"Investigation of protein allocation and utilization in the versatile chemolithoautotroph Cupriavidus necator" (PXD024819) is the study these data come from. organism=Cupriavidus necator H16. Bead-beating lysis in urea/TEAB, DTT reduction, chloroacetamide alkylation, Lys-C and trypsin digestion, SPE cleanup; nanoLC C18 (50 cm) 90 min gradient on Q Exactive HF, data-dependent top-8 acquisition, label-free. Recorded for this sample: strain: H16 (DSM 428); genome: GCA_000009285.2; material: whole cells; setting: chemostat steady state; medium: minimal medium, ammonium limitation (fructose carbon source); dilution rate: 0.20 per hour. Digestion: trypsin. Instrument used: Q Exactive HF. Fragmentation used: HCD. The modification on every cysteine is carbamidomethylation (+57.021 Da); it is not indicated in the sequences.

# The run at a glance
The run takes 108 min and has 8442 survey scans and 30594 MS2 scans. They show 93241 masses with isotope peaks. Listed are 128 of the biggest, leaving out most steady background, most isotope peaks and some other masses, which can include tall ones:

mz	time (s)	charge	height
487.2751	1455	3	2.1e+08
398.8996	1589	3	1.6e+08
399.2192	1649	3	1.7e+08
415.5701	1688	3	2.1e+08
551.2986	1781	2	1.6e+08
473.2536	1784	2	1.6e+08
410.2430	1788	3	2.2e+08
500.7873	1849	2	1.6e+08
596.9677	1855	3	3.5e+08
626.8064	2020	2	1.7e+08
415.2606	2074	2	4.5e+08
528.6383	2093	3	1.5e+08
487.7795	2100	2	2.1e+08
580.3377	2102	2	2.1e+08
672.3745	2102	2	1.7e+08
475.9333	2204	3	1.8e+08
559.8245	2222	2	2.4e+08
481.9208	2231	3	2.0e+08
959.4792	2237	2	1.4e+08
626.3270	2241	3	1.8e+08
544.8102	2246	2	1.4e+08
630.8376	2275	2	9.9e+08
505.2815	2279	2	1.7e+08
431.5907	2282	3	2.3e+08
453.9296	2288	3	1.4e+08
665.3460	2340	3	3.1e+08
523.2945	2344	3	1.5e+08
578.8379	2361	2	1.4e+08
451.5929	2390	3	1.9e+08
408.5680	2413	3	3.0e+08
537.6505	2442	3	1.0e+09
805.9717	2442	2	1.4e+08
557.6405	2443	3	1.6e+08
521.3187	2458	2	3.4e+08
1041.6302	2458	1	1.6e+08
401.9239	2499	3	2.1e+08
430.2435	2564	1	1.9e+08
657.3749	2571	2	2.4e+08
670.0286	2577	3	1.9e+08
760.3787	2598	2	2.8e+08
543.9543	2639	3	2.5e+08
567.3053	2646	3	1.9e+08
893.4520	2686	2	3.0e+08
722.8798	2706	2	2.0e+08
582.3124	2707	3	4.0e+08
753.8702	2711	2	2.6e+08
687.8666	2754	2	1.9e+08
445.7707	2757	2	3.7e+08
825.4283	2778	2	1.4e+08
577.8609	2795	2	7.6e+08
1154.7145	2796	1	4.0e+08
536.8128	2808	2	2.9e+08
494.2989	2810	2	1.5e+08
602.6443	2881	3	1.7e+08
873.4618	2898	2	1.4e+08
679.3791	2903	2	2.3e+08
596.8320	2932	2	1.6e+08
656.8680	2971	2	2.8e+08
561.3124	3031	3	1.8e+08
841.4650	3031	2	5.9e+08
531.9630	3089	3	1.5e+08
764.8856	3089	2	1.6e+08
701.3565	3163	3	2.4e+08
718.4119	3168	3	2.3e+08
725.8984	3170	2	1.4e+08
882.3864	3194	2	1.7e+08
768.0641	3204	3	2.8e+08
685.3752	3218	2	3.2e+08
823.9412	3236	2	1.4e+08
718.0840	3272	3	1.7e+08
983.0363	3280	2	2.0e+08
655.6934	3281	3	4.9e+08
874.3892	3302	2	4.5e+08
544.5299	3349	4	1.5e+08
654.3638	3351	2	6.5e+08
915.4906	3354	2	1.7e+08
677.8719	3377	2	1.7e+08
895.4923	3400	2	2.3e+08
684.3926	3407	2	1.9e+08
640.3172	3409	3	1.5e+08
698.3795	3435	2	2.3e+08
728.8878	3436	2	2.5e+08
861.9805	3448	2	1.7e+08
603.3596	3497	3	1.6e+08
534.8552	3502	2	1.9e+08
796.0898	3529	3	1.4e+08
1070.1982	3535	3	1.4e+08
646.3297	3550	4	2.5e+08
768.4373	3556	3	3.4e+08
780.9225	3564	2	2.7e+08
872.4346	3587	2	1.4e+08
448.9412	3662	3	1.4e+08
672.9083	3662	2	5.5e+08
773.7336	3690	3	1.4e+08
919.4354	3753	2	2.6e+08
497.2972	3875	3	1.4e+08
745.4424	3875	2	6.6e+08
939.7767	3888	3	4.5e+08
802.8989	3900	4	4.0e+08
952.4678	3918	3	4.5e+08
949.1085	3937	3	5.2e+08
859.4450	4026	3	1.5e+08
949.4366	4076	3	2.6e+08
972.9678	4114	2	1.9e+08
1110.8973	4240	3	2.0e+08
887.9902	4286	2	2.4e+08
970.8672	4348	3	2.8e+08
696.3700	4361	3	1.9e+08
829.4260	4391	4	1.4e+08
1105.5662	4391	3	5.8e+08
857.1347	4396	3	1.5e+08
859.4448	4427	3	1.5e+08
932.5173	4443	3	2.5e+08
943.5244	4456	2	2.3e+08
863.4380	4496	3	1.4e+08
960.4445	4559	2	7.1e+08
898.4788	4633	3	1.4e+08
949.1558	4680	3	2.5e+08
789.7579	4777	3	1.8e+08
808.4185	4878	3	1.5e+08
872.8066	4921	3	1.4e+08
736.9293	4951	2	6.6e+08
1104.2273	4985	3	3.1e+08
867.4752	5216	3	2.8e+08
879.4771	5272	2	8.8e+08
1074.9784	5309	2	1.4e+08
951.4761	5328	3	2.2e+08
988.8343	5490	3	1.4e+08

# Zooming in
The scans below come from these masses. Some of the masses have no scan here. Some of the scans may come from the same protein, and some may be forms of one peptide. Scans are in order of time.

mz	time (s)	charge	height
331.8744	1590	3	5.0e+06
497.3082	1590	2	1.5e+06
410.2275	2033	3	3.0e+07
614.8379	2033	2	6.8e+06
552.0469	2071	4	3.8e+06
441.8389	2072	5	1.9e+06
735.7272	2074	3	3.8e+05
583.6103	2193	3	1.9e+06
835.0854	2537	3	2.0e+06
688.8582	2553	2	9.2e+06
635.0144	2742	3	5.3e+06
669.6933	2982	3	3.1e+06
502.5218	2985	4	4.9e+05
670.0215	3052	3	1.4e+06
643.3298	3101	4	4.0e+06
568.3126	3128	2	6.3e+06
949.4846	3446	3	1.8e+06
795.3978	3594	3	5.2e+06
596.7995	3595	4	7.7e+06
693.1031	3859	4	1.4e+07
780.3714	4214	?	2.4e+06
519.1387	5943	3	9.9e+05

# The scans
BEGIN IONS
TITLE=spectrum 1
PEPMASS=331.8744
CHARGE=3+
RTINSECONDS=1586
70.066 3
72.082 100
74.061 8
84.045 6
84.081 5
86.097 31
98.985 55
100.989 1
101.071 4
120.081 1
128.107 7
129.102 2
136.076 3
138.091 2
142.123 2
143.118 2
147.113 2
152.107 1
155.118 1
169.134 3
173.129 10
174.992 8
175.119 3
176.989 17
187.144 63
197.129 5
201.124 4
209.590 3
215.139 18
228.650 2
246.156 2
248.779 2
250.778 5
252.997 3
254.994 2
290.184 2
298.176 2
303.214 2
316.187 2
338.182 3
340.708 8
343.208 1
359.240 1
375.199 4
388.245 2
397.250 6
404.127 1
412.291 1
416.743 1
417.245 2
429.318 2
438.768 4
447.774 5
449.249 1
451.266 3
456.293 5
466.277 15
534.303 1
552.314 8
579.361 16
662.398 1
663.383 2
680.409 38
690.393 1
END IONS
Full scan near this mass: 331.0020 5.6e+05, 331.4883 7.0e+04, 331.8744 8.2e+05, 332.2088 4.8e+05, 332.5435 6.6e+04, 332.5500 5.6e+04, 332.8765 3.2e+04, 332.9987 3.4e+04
Sequence: VTLTIYRK [firm]
From: C-terminal processing peptidase-3, periplasmic (ctp, Q0KET9)
What each peak is: 72.082 = imm. V; 74.061 = y1(2+); 84.081 = imm. K-17; 86.097 = imm. L/I; 129.102 = y1-18; 136.076 = imm. Y; 147.113 = y1; 173.129 = a2; 187.144 = int TL-28; 197.129 = int TL-18; 201.124 = b2; 215.139 = int TL; 290.184 = y4(2+); 298.176 = int TLT-18; 303.214 = y2; 316.187 = int TLT; 340.708 = y5(2+); 388.245 = y6-18(2+); 397.250 = y6(2+); 438.768 = y7-18(2+); 447.774 = y7(2+); 449.249 = y3-17; 466.277 = y3; 534.303 = int TIYR; 579.361 = y4; 662.398 = y5-18; 663.383 = y5-17; 680.409 = y5

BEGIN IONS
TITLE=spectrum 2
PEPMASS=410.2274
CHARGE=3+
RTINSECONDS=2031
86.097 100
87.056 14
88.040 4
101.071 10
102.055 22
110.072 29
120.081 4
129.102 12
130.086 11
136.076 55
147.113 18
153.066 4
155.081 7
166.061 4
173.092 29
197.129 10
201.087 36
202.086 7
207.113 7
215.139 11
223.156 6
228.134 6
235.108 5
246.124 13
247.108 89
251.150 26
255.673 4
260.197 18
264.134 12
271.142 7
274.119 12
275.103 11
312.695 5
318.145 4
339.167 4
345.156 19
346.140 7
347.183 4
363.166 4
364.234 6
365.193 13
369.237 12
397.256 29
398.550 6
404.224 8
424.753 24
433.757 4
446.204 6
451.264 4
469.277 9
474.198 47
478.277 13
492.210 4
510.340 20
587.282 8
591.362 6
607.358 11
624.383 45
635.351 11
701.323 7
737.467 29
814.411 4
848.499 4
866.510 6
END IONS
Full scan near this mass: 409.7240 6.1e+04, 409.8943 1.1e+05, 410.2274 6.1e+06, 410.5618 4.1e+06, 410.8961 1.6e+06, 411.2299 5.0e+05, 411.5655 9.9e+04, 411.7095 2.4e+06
Sequence: QYAEINLHLK [firm]
From: Ribosome hibernation promoting factor (hpf, P28613)
What each peak is: 86.097 = imm. L/I; 87.056 = imm. N; 101.071 = a1; 102.055 = imm. E; 110.072 = imm. H; 129.102 = y1-18; 130.086 = y1-17; 136.076 = imm. Y; 147.113 = y1; 173.092 = int AE-28; 201.087 = int AE; 207.113 = int YA-28; 223.156 = int LH-28; 228.134 = int IN; 235.108 = int YA; 251.150 = int LH; 255.673 = y4(2+); 260.197 = y2; 264.134 = a2; 274.119 = b2-18; 275.103 = b2-17; 312.695 = y5(2+); 345.156 = b3-18; 346.140 = b3-17; 363.166 = b3; 364.234 = int LHL; 365.193 = int NLH; 369.237 = y6(2+); 397.256 = y3; 404.224 = precursor-18(3+); 424.753 = y7-18(2+); 433.757 = y7(2+); 469.277 = y8(2+); 474.198 = b4-18; 478.277 = int INLH; 492.210 = b4; 510.340 = y4; 587.282 = b5-18; 607.358 = y5-17; 624.383 = y5; 701.323 = b6-18; 737.467 = y6; 814.411 = b7-18; 848.499 = y7-18; 866.510 = y7

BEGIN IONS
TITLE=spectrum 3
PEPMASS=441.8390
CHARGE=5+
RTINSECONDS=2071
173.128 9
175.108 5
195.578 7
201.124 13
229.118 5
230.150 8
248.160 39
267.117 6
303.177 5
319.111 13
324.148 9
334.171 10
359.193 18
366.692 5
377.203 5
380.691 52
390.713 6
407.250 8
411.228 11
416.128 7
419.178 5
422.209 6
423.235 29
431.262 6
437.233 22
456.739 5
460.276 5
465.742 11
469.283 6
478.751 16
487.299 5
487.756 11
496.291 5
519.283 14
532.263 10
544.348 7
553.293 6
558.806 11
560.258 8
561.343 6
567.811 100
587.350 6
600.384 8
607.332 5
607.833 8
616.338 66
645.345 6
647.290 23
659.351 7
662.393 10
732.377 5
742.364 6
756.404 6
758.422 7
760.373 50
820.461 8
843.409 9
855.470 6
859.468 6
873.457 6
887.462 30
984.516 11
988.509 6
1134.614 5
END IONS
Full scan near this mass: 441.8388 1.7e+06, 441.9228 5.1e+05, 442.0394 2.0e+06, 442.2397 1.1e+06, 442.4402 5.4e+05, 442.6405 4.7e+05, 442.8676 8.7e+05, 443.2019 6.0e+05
Sequence: ISGHHLDITPPLREYVETK [firm]
From: Ribosome hibernation promoting factor (hpf, P28613)
What each peak is: 173.128 = a2; 201.124 = b2; 229.118 = int LD; 230.150 = a3; 248.160 = y2; 359.193 = y3-18; 377.203 = y3; 380.691 = b7(2+); 411.228 = y10(3+); 419.178 = int SGHH; 437.233 = b8(2+); 478.751 = b9-18(2+); 487.756 = b9(2+); 496.291 = int PLRE; 519.283 = y8(2+); 532.263 = b5; 558.806 = y9-18(2+); 567.811 = y9(2+); 607.332 = y10-18(2+); 616.338 = y10(2+); 645.345 = b6; 659.351 = int PLREY; 732.377 = a7; 742.364 = b7-18; 756.404 = int PPLREY; 758.422 = int PLREYV; 760.373 = b7; 873.457 = b8; 1134.614 = y9

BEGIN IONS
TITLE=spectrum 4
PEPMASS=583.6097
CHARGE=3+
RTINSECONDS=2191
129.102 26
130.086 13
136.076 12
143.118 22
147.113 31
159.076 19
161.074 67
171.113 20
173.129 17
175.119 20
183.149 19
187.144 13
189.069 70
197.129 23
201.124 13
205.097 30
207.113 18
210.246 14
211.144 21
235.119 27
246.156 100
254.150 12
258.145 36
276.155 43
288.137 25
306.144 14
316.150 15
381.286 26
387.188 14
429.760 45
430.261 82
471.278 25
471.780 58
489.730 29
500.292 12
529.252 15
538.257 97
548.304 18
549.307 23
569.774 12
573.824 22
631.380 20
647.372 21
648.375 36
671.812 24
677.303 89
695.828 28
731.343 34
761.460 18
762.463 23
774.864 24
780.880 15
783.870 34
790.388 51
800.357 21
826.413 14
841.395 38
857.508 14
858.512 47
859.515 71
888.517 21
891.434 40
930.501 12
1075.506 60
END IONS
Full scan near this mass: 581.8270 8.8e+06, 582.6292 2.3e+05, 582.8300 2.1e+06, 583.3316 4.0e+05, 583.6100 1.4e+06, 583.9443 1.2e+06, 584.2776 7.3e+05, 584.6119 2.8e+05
Sequence: GMVASLDPHSSYLDEK [firm]
From: C-terminal processing peptidase-3, periplasmic (ctp, Q0KET9)
What each peak is: 129.102 = y1-18; 130.086 = y1-17; 136.076 = imm. Y; 147.113 = y1; 161.074 = a2; 189.069 = b2; 258.145 = y2-18; 276.155 = y2; 288.137 = b3; 316.150 = int SLD; 387.188 = int ASLD; 489.730 = y8(2+); 529.252 = y9-18(2+); 538.257 = y9(2+); 695.828 = y12(2+); 731.343 = y13(2+); 780.880 = y14(2+); 841.395 = y7; 1075.506 = y9

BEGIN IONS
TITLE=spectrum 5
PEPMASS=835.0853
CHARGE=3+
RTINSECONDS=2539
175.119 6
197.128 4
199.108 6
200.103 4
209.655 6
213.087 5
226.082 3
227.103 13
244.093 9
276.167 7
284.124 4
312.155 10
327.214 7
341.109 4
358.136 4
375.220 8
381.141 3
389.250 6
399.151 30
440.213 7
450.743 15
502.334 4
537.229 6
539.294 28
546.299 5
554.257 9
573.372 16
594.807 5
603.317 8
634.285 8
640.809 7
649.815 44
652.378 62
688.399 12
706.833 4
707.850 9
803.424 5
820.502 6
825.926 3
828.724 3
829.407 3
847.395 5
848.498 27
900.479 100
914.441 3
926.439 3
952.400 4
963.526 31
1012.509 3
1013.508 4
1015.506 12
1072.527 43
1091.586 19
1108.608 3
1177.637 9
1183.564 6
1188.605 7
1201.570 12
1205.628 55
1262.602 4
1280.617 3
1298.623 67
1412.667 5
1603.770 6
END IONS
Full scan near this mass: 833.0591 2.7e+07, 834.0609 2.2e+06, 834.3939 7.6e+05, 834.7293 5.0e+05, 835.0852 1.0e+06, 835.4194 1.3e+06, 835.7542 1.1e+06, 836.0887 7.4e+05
Sequence: GIRPDIPVDQNPEGDPDDALITR [firm]
From: C-terminal processing peptidase-3, periplasmic (ctp, Q0KET9)
What each peak is: 175.119 = y1; 197.128 = int PV; 199.108 = int PE-28; 213.087 = int PD; 227.103 = int PE; 244.093 = int DQ; 276.167 = y2; 284.124 = int PEG; 312.155 = int PVD; 327.214 = b3; 358.136 = int DQN; 375.220 = b7(2+); 389.250 = y3; 399.151 = int PEGD; 440.213 = int PVDQ; 450.743 = y8(2+); 502.334 = y4; 539.294 = b5; 546.299 = b10(2+); 554.257 = int PVDQN; 573.372 = y5; 594.807 = b11-17(2+); 603.317 = b11(2+); 640.809 = y12-18(2+); 649.815 = y12(2+); 652.378 = b6; 688.399 = y6; 706.833 = y13(2+); 707.850 = b13-17(2+); 803.424 = y7; 820.502 = a8; 829.407 = precursor-17(3+); 848.498 = b8; 900.479 = y8; 926.439 = y17(2+); 963.526 = b9; 1015.506 = y9; 1072.527 = y10; 1091.586 = b10; 1177.637 = a11; 1183.564 = y11-18; 1188.605 = b11-17; 1201.570 = y11; 1205.628 = b11; 1280.617 = y12-18; 1298.623 = y12; 1412.667 = y13; 1603.770 = b15

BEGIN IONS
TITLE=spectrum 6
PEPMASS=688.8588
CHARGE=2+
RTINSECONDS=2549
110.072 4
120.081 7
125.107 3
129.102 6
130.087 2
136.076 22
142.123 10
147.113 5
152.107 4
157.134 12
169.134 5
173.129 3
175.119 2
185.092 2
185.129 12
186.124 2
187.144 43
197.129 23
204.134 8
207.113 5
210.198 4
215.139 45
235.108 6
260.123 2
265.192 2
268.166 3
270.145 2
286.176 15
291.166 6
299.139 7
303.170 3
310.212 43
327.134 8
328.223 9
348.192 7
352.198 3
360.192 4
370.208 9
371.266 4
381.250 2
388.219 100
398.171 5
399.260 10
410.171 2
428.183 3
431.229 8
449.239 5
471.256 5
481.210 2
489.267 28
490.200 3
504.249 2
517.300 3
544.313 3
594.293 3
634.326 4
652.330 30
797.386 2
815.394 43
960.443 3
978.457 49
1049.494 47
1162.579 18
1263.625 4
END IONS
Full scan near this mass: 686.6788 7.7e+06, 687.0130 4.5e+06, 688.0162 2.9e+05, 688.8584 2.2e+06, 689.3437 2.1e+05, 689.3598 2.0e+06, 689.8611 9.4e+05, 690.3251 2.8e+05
Sequence: LTIAYYYTPSGK [firm]
From: C-terminal processing peptidase-3, periplasmic (ctp, Q0KET9)
What each peak is: 129.102 = y1-18; 130.087 = y1-17; 136.076 = imm. Y; 147.113 = y1; 157.134 = int IA-28; 185.092 = int PS; 185.129 = int IA; 186.124 = y2-18; 187.144 = a2; 197.129 = b2-18; 204.134 = y2; 207.113 = int AY-28; 215.139 = b2; 235.108 = int AY; 268.166 = int TIA-18; 286.176 = int TIA; 291.166 = y3; 299.139 = int YY-28; 310.212 = b3-18; 327.134 = int YY; 328.223 = b3; 348.192 = int IAY; 370.208 = y4-18; 371.266 = a4; 381.250 = b4-18; 388.219 = y4; 398.171 = int AYY; 399.260 = b4; 410.171 = int YYT-18; 428.183 = int YYT; 449.239 = int TIAY; 471.256 = y5-18; 489.267 = y5; 490.200 = int YYY; 544.313 = b5-18; 634.326 = y6-18; 652.330 = y6; 797.386 = y7-18; 815.394 = y7; 960.443 = y8-18; 978.457 = y8; 1049.494 = y9; 1162.579 = y10; 1263.625 = y11

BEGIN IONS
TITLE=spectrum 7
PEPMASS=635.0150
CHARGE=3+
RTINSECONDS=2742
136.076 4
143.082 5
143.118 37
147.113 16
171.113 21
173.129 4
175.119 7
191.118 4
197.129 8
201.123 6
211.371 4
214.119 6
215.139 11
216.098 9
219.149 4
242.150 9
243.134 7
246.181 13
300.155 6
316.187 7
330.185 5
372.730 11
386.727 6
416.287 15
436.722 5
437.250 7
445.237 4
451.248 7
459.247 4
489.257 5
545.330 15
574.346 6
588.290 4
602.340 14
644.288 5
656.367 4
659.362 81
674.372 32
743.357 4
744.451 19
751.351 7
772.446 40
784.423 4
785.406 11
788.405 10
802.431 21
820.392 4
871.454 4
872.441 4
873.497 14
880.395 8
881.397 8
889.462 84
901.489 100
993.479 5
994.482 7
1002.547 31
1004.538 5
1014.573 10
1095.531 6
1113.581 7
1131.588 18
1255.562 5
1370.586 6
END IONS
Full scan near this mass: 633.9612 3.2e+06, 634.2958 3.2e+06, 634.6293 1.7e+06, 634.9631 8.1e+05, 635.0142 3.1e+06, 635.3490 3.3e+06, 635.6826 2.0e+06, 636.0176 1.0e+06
Sequence: GRFAGLGIEISQEEGLVK [firm]
From: C-terminal processing peptidase-3, periplasmic (ctp, Q0KET9)
What each peak is: 147.113 = y1; 173.129 = int IS-28; 201.123 = int IS; 215.139 = int IE-28; 216.098 = int SQ; 243.134 = int IE; 246.181 = y2; 300.155 = int GIE; 330.185 = b7(2+); 386.727 = b8(2+); 416.287 = y4; 436.722 = y8-17(2+); 445.237 = y8(2+); 451.248 = b9(2+); 489.257 = b5; 545.330 = y5; 574.346 = a6; 602.340 = b6; 656.367 = y6-18; 659.362 = b7; 674.372 = y6; 744.451 = a8; 772.446 = b8; 784.423 = y7-18; 785.406 = y7-17; 802.431 = y7; 871.454 = y8-18; 872.441 = y8-17; 873.497 = a9; 889.462 = y8; 901.489 = b9; 1002.547 = y9; 1014.573 = b10; 1113.581 = y10-18; 1131.588 = y10
Another precursor seems to contribute: AVAAAFDCTIEYEFHR [z=3] - 171.113 = b2; 175.119 = y1; 242.150 = b3; 459.247 = y3; 588.290 = y4; 751.351 = y5; 880.395 = y6; 993.479 = y7

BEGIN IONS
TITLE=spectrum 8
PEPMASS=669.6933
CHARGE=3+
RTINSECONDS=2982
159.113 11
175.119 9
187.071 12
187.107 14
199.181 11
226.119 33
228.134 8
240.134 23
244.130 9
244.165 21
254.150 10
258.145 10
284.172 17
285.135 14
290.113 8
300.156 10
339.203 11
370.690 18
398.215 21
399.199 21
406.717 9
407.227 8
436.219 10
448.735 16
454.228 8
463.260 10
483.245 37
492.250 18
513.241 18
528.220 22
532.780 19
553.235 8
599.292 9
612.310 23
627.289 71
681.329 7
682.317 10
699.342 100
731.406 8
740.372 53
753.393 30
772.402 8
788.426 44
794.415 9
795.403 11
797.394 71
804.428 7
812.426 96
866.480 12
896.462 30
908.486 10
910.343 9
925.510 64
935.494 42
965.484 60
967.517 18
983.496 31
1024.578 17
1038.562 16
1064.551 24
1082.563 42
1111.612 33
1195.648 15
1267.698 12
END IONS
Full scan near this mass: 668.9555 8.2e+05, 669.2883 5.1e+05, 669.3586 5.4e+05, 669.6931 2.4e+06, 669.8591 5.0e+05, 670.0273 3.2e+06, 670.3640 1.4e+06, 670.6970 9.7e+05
Sequence: HFDQVIGVSVLLSVDNHK [firm]
From: Ribosome hibernation promoting factor (hpf, P28613)
What each peak is: 159.113 = int VS-28; 187.107 = int VS; 226.119 = int GVS-18; 228.134 = int QV; 244.130 = int GVS; 284.172 = y2; 285.135 = b2; 370.690 = b6(2+); 398.215 = y3; 399.199 = b7(2+); 406.717 = y7(2+); 448.735 = b8(2+); 463.260 = y8(2+); 483.245 = b9-18(2+); 492.250 = b9(2+); 513.241 = y4; 528.220 = b4; 532.780 = b10-18(2+); 599.292 = a5; 612.310 = y5; 627.289 = b5; 681.329 = y6-18; 682.317 = y6-17; 699.342 = y6; 740.372 = b6; 794.415 = y7-18; 795.403 = y7-17; 797.394 = b7; 812.426 = y7; 896.462 = b8; 908.486 = y8-17; 925.510 = y8; 965.484 = b9-18; 983.496 = b9; 1024.578 = y9; 1064.551 = b10-18; 1082.563 = b10; 1111.612 = y10; 1195.648 = b11; 1267.698 = y12

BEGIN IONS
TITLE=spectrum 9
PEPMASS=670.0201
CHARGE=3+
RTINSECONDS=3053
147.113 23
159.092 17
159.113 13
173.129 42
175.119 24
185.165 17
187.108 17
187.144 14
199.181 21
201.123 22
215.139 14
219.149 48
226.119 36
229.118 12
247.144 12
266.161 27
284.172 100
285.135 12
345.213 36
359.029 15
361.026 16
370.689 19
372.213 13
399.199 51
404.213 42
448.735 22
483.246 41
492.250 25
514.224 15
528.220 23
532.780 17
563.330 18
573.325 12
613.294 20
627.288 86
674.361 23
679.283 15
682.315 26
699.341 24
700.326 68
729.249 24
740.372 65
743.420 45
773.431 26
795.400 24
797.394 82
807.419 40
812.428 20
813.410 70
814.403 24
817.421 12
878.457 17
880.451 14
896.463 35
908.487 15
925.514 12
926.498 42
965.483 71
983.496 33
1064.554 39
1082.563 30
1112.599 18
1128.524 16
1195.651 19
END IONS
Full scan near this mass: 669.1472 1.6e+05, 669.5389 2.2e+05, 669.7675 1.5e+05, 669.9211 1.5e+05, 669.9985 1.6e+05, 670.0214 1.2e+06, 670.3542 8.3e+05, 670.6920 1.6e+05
Compared with scan 8, this peptide measures about 0.98 Da heavier. The peaks in common include scan 8's b7, b8, b8(2+), b9, b9(2+), b10, b11 and y2. Moved by the same mass: that scan's y3 to 399.199, y4 to 514.224, y5 to 613.294, y6 to 700.326, y7 to 813.410.
Sequence: HFDQVIGVSVLLSVDN[Deamidated]HK [firm]
From: Ribosome hibernation promoting factor (hpf, P28613)
What each peak is: 147.113 = y1; 159.113 = int VS-28; 173.129 = int LS-28; 187.108 = int VS; 201.123 = int LS; 266.161 = y2-18; 284.172 = y2; 285.135 = b2; 370.689 = b6(2+); 399.199 = y3; 448.735 = b8(2+); 483.246 = b9-18(2+); 492.250 = b9(2+); 514.224 = y4; 528.220 = b4; 532.780 = b10-18(2+); 613.294 = y5; 627.288 = b5; 682.315 = y6-18; 700.326 = y6; 740.372 = b6; 795.400 = y7-18; 797.394 = b7; 813.410 = y7; 878.457 = b8-18; 896.463 = b8; 908.487 = y8-18; 926.498 = y8; 965.483 = b9-18; 983.496 = b9; 1064.554 = b10-18; 1082.563 = b10; 1112.599 = y10; 1195.651 = b11

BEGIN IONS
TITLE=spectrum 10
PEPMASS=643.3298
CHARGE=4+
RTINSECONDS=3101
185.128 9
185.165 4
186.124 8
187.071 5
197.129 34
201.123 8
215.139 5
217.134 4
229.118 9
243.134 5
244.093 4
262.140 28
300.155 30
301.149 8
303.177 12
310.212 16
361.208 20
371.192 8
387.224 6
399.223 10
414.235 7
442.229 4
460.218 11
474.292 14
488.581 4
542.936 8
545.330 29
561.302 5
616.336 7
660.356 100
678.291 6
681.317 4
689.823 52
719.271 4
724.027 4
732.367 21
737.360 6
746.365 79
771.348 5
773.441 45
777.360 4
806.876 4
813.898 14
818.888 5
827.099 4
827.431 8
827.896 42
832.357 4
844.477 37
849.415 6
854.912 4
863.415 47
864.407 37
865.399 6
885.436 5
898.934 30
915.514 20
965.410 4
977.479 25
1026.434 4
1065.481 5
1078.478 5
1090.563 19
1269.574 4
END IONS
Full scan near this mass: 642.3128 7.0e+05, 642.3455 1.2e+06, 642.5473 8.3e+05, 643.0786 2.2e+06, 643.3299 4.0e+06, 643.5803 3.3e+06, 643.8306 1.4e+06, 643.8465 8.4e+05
Sequence: GKDIFVEAHHEDLYAAIDALVDK via the M+1 peak [firm]
From: Ribosome hibernation promoting factor (hpf, P28613)
What each peak is: 185.128 = int AI; 186.124 = b2; 187.071 = int DA; 201.123 = int DI-28; 229.118 = int DI; 262.140 = y2; 300.155 = int VEA; 301.149 = b3; 361.208 = y3; 371.192 = int AAID; 387.224 = y7(2+); 399.223 = int DALV; 414.235 = b4; 460.218 = b12(3+); 474.292 = y4; 545.330 = y5; 561.302 = b5; 660.356 = y6; 689.823 = b12(2+); 737.360 = b13-18(2+); 746.365 = b13(2+); 773.441 = y7; 818.888 = b14-18(2+); 827.896 = b14(2+); 844.477 = y8; 863.415 = b15(2+); 898.934 = b16(2+); 915.514 = y9

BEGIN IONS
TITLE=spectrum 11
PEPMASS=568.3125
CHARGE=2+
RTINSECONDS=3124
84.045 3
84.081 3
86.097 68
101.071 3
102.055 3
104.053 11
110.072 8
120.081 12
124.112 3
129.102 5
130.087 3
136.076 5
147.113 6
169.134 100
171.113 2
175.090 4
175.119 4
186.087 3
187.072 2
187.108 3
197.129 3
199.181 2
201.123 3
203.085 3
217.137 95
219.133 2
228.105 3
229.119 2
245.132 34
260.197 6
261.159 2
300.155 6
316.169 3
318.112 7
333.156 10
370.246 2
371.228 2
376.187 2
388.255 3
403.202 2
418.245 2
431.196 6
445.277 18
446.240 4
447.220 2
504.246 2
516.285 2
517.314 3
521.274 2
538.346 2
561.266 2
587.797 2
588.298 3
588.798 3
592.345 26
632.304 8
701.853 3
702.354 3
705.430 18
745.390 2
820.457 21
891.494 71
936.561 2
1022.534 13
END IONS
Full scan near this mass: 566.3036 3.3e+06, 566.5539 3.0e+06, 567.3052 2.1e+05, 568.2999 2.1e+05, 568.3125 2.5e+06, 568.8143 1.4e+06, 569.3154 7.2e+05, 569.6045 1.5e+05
Sequence: LMADIFGQIK [firm]
From: C-terminal processing peptidase-3, periplasmic (ctp, Q0KET9)
What each peak is: 84.045 = imm. Q-17; 84.081 = imm. K-17; 86.097 = imm. L/I; 101.071 = imm. Q; 104.053 = imm. M; 120.081 = imm. F; 129.102 = y1-18; 130.087 = y1-17; 147.113 = y1; 175.090 = int MA-28; 186.087 = int GQ; 187.072 = int AD; 201.123 = int DI-28; 203.085 = int MA; 217.137 = a2; 229.119 = int DI; 245.132 = b2; 260.197 = y2; 261.159 = int IF; 300.155 = int ADI; 316.169 = b3; 318.112 = int MAD; 333.156 = int FGQ; 370.246 = y3-18; 371.228 = y3-17; 376.187 = int DIF; 388.255 = y3; 403.202 = a4; 431.196 = b4; 445.277 = y4; 446.240 = int IFGQ; 592.345 = y5; 705.430 = y6; 820.457 = y7; 891.494 = y8; 1022.534 = y9

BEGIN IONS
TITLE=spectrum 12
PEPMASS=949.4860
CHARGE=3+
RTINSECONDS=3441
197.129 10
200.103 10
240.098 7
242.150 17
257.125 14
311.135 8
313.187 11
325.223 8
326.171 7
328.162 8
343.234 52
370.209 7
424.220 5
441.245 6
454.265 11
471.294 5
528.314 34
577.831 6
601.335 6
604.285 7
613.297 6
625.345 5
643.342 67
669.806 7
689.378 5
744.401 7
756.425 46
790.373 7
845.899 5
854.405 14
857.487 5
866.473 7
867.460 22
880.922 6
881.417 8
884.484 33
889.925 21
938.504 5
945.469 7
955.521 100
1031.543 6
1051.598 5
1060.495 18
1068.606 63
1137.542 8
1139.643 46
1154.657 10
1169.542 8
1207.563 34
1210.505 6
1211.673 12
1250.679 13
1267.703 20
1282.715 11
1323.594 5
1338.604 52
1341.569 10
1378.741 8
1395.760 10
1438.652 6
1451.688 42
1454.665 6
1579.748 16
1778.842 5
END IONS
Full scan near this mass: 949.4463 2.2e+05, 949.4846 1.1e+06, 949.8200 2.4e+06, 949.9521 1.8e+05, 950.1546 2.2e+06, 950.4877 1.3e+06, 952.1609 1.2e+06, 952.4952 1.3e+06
Sequence: KPVEFGTADDFMLQQAIAQLN[Deamidated]GQPVK [firm]
From: C-terminal processing peptidase-3, periplasmic (ctp, Q0KET9)
What each peak is: 197.129 = int PV; 200.103 = int QA; 242.150 = int LQ; 257.125 = int QQ; 313.187 = int QAI; 325.223 = b3; 326.171 = int PVE; 328.162 = int QQA; 343.234 = y3; 370.209 = int LQQ; 441.245 = int LQQA; 454.265 = b4; 471.294 = y4; 528.314 = y5; 601.335 = b5; 604.285 = b11(2+); 643.342 = y6; 669.806 = b12(2+); 756.425 = y7; 790.373 = b14(2+); 845.899 = b15-17(2+); 854.405 = b15(2+); 867.460 = y8-17; 880.922 = b16-18(2+); 881.417 = b16-17(2+); 884.484 = y8; 889.925 = b16(2+); 945.469 = b9; 955.521 = y9; 1060.495 = b10; 1068.606 = y10; 1139.643 = y11; 1207.563 = b11; 1250.679 = y12-17; 1267.703 = y12; 1338.604 = b12; 1378.741 = y13-17; 1395.760 = y13; 1451.688 = b13; 1579.748 = b14; 1778.842 = b16

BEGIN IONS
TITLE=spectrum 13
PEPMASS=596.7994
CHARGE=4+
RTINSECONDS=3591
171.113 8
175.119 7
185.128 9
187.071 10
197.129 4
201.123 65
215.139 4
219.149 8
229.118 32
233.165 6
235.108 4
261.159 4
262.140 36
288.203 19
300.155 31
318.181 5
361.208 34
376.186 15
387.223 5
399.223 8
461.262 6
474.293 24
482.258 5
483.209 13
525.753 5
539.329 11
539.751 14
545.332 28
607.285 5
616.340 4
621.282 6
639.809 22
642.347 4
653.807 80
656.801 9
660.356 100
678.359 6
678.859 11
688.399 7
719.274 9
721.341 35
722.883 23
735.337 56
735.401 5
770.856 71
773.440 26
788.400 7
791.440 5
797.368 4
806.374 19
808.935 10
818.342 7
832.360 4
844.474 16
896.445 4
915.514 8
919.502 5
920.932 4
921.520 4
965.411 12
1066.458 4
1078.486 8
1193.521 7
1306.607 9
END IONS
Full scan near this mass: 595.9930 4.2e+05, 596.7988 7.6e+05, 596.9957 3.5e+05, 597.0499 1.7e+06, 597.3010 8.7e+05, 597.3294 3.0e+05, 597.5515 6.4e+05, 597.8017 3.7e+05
Sequence: DIFVEAHHEDLYAAIDALVDK [firm]
From: Ribosome hibernation promoting factor (hpf, P28613)
What each peak is: 185.128 = int AI; 187.071 = int DA; 201.123 = a2; 229.118 = b2; 233.165 = int IF-28; 235.108 = int YA; 261.159 = int IF; 262.140 = y2; 300.155 = int VEA; 361.208 = y3; 376.186 = b3; 387.223 = y7(2+); 399.223 = int DALV; 474.293 = y4; 539.751 = b9(2+); 545.332 = y5; 642.347 = y6-18; 653.807 = b11(2+); 660.356 = y6; 735.337 = b12(2+); 770.856 = b13(2+); 773.440 = y7; 797.368 = b14-18(2+); 806.374 = b14(2+); 844.474 = y8; 915.514 = y9; 1078.486 = b9; 1193.521 = b10; 1306.607 = b11

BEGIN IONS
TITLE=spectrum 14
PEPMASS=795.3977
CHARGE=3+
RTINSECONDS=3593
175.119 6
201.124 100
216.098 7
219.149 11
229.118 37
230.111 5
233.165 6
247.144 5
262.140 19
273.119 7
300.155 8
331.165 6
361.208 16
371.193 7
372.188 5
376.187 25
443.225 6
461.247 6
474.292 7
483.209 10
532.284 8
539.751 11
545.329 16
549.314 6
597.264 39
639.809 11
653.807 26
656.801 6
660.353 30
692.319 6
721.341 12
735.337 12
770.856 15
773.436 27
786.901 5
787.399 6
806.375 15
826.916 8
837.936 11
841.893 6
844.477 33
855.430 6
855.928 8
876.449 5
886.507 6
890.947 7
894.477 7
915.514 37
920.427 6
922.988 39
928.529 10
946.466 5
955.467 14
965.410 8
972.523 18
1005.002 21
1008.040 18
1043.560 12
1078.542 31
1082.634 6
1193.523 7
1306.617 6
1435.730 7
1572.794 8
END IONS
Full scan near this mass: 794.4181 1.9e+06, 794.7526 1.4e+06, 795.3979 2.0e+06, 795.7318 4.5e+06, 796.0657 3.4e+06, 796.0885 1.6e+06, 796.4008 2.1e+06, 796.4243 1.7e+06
Same neutral mass as scan 13, in a different charge state and at about the same time. Shared peaks include scan 13's y2, y3, y4, y5, y6, y7, y8 and y9.
Sequence: DIFVEAHHEDLYAAIDALVDK [firm]
From: Ribosome hibernation promoting factor (hpf, P28613)
What each peak is: 201.124 = a2; 219.149 = int FV-28; 229.118 = b2; 247.144 = int FV; 262.140 = y2; 300.155 = int VEA; 361.208 = y3; 371.193 = int AAID; 376.187 = b3; 474.292 = y4; 539.751 = b9(2+); 545.329 = y5; 597.264 = b10(2+); 653.807 = b11(2+); 660.353 = y6; 735.337 = b12(2+); 770.856 = b13(2+); 773.436 = y7; 786.901 = y14(2+); 787.399 = y14(2+) M+1; 806.375 = b14(2+); 844.477 = y8; 855.430 = y15(2+); 855.928 = y15(2+) M+1; 890.947 = y16(2+); 915.514 = y9; 920.427 = b16(2+); 946.466 = y17-18(2+); 955.467 = y17(2+); 1005.002 = y18(2+); 1078.542 = y19(2+); 1193.523 = b10; 1306.617 = b11; 1435.730 = y13; 1572.794 = y14
Another precursor seems to contribute: TGAAAAVGLVMPELDGRLDGFAVR [z=3] - 175.119 = y1; 230.111 = b3; 372.188 = b5; 443.225 = b6; 549.314 = y5

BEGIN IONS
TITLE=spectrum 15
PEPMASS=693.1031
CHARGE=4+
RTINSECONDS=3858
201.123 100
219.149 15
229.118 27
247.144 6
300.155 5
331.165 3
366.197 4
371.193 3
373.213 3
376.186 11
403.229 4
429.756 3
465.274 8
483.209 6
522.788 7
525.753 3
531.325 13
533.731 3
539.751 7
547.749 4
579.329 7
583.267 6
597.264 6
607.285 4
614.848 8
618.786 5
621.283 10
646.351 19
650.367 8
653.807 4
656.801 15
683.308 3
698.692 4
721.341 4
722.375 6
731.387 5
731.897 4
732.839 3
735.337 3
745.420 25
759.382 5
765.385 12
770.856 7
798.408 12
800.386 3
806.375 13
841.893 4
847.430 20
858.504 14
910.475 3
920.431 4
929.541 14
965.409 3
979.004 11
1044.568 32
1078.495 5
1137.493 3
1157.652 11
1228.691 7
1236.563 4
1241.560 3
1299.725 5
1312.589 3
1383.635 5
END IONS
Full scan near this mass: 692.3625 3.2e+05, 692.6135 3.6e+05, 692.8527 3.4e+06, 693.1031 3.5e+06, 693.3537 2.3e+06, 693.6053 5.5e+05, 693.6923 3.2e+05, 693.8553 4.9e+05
Sequence: DIFVEAHHEDLYAAIDALVDKLDR via the M+1 peak [firm]
From: Ribosome hibernation promoting factor (hpf, P28613)
What each peak is: 201.123 = a2; 219.149 = int FV-28; 229.118 = b2; 247.144 = int FV; 300.155 = int VEA; 371.193 = int AAID; 373.213 = y6(2+); 376.186 = b3; 403.229 = y3; 429.756 = y7(2+); 465.274 = y8(2+); 522.788 = y9(2+); 531.325 = y4; 539.751 = b9(2+); 579.329 = y10(2+); 597.264 = b10(2+); 614.848 = y11(2+); 646.351 = y5; 650.367 = y12(2+); 653.807 = b11(2+); 698.692 = y18(3+); 722.375 = y19(3+); 731.897 = y13(2+); 735.337 = b12(2+); 745.420 = y6; 765.385 = y20(3+); 770.856 = b13(2+); 798.408 = y21(3+); 806.375 = b14(2+); 847.430 = y22(3+); 858.504 = y7; 910.475 = y16(2+); 920.431 = b16(2+); 929.541 = y8; 979.004 = y17(2+); 1044.568 = y9; 1078.495 = b9; 1157.652 = y10; 1228.691 = y11; 1299.725 = y12

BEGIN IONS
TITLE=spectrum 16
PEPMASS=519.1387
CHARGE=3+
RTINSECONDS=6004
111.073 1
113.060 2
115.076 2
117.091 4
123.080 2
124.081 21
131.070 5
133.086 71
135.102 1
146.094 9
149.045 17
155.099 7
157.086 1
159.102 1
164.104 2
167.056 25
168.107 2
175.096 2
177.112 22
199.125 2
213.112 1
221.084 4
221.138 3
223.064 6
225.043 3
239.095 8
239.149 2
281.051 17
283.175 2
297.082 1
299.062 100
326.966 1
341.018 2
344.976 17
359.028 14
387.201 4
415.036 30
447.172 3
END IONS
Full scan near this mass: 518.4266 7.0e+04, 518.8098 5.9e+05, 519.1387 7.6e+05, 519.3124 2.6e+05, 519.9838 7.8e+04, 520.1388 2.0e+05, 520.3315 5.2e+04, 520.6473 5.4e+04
Sequence: none found

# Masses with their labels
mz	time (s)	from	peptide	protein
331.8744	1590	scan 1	VTLTIYRK	ctp
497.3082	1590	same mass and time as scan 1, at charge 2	VTLTIYRK	ctp
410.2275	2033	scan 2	QYAEINLHLK	hpf
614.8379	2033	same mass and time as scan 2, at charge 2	QYAEINLHLK	hpf
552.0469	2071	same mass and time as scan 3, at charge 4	ISGHHLDITPPLREYVETK	hpf
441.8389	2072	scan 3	ISGHHLDITPPLREYVETK	hpf
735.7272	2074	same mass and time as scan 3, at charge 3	ISGHHLDITPPLREYVETK	hpf
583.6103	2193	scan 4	GMVASLDPHSSYLDEK	ctp
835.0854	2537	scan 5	GIRPDIPVDQNPEGDPDDALITR	ctp
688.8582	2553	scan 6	LTIAYYYTPSGK	ctp
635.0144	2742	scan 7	GRFAGLGIEISQEEGLVK	ctp
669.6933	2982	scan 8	HFDQVIGVSVLLSVDNHK	hpf
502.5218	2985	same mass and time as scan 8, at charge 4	HFDQVIGVSVLLSVDNHK	hpf
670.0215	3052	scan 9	HFDQVIGVSVLLSVDN[Deamidated]HK	hpf
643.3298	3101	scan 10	GKDIFVEAHHEDLYAAIDALVDK via the M+1 peak	hpf
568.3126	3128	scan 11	LMADIFGQIK	ctp
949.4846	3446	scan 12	KPVEFGTADDFMLQQAIAQLN[Deamidated]GQPVK	ctp
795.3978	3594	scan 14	DIFVEAHHEDLYAAIDALVDK	hpf
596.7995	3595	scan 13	DIFVEAHHEDLYAAIDALVDK	hpf
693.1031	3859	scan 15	DIFVEAHHEDLYAAIDALVDKLDR via the M+1 peak	hpf
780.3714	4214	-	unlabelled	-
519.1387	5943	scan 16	unlabelled	-

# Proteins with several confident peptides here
- Scans 1, 4, 5, 6, 7, 11 and 12: 7 peptides of C-terminal processing peptidase-3, periplasmic (ctp, Q0KET9). These scans cover residues 43-52, 71-86, 97-114, 163-170, 356-367, 373-395 and 447-472 of its 535 residues.
- Scans 2, 3, 8, 9, 10, 13, 14 and 15: 6 peptides of Ribosome hibernation promoting factor (hpf, P28613). These scans cover residues 5-23, 30-47 and 53-88 of its 116 residues.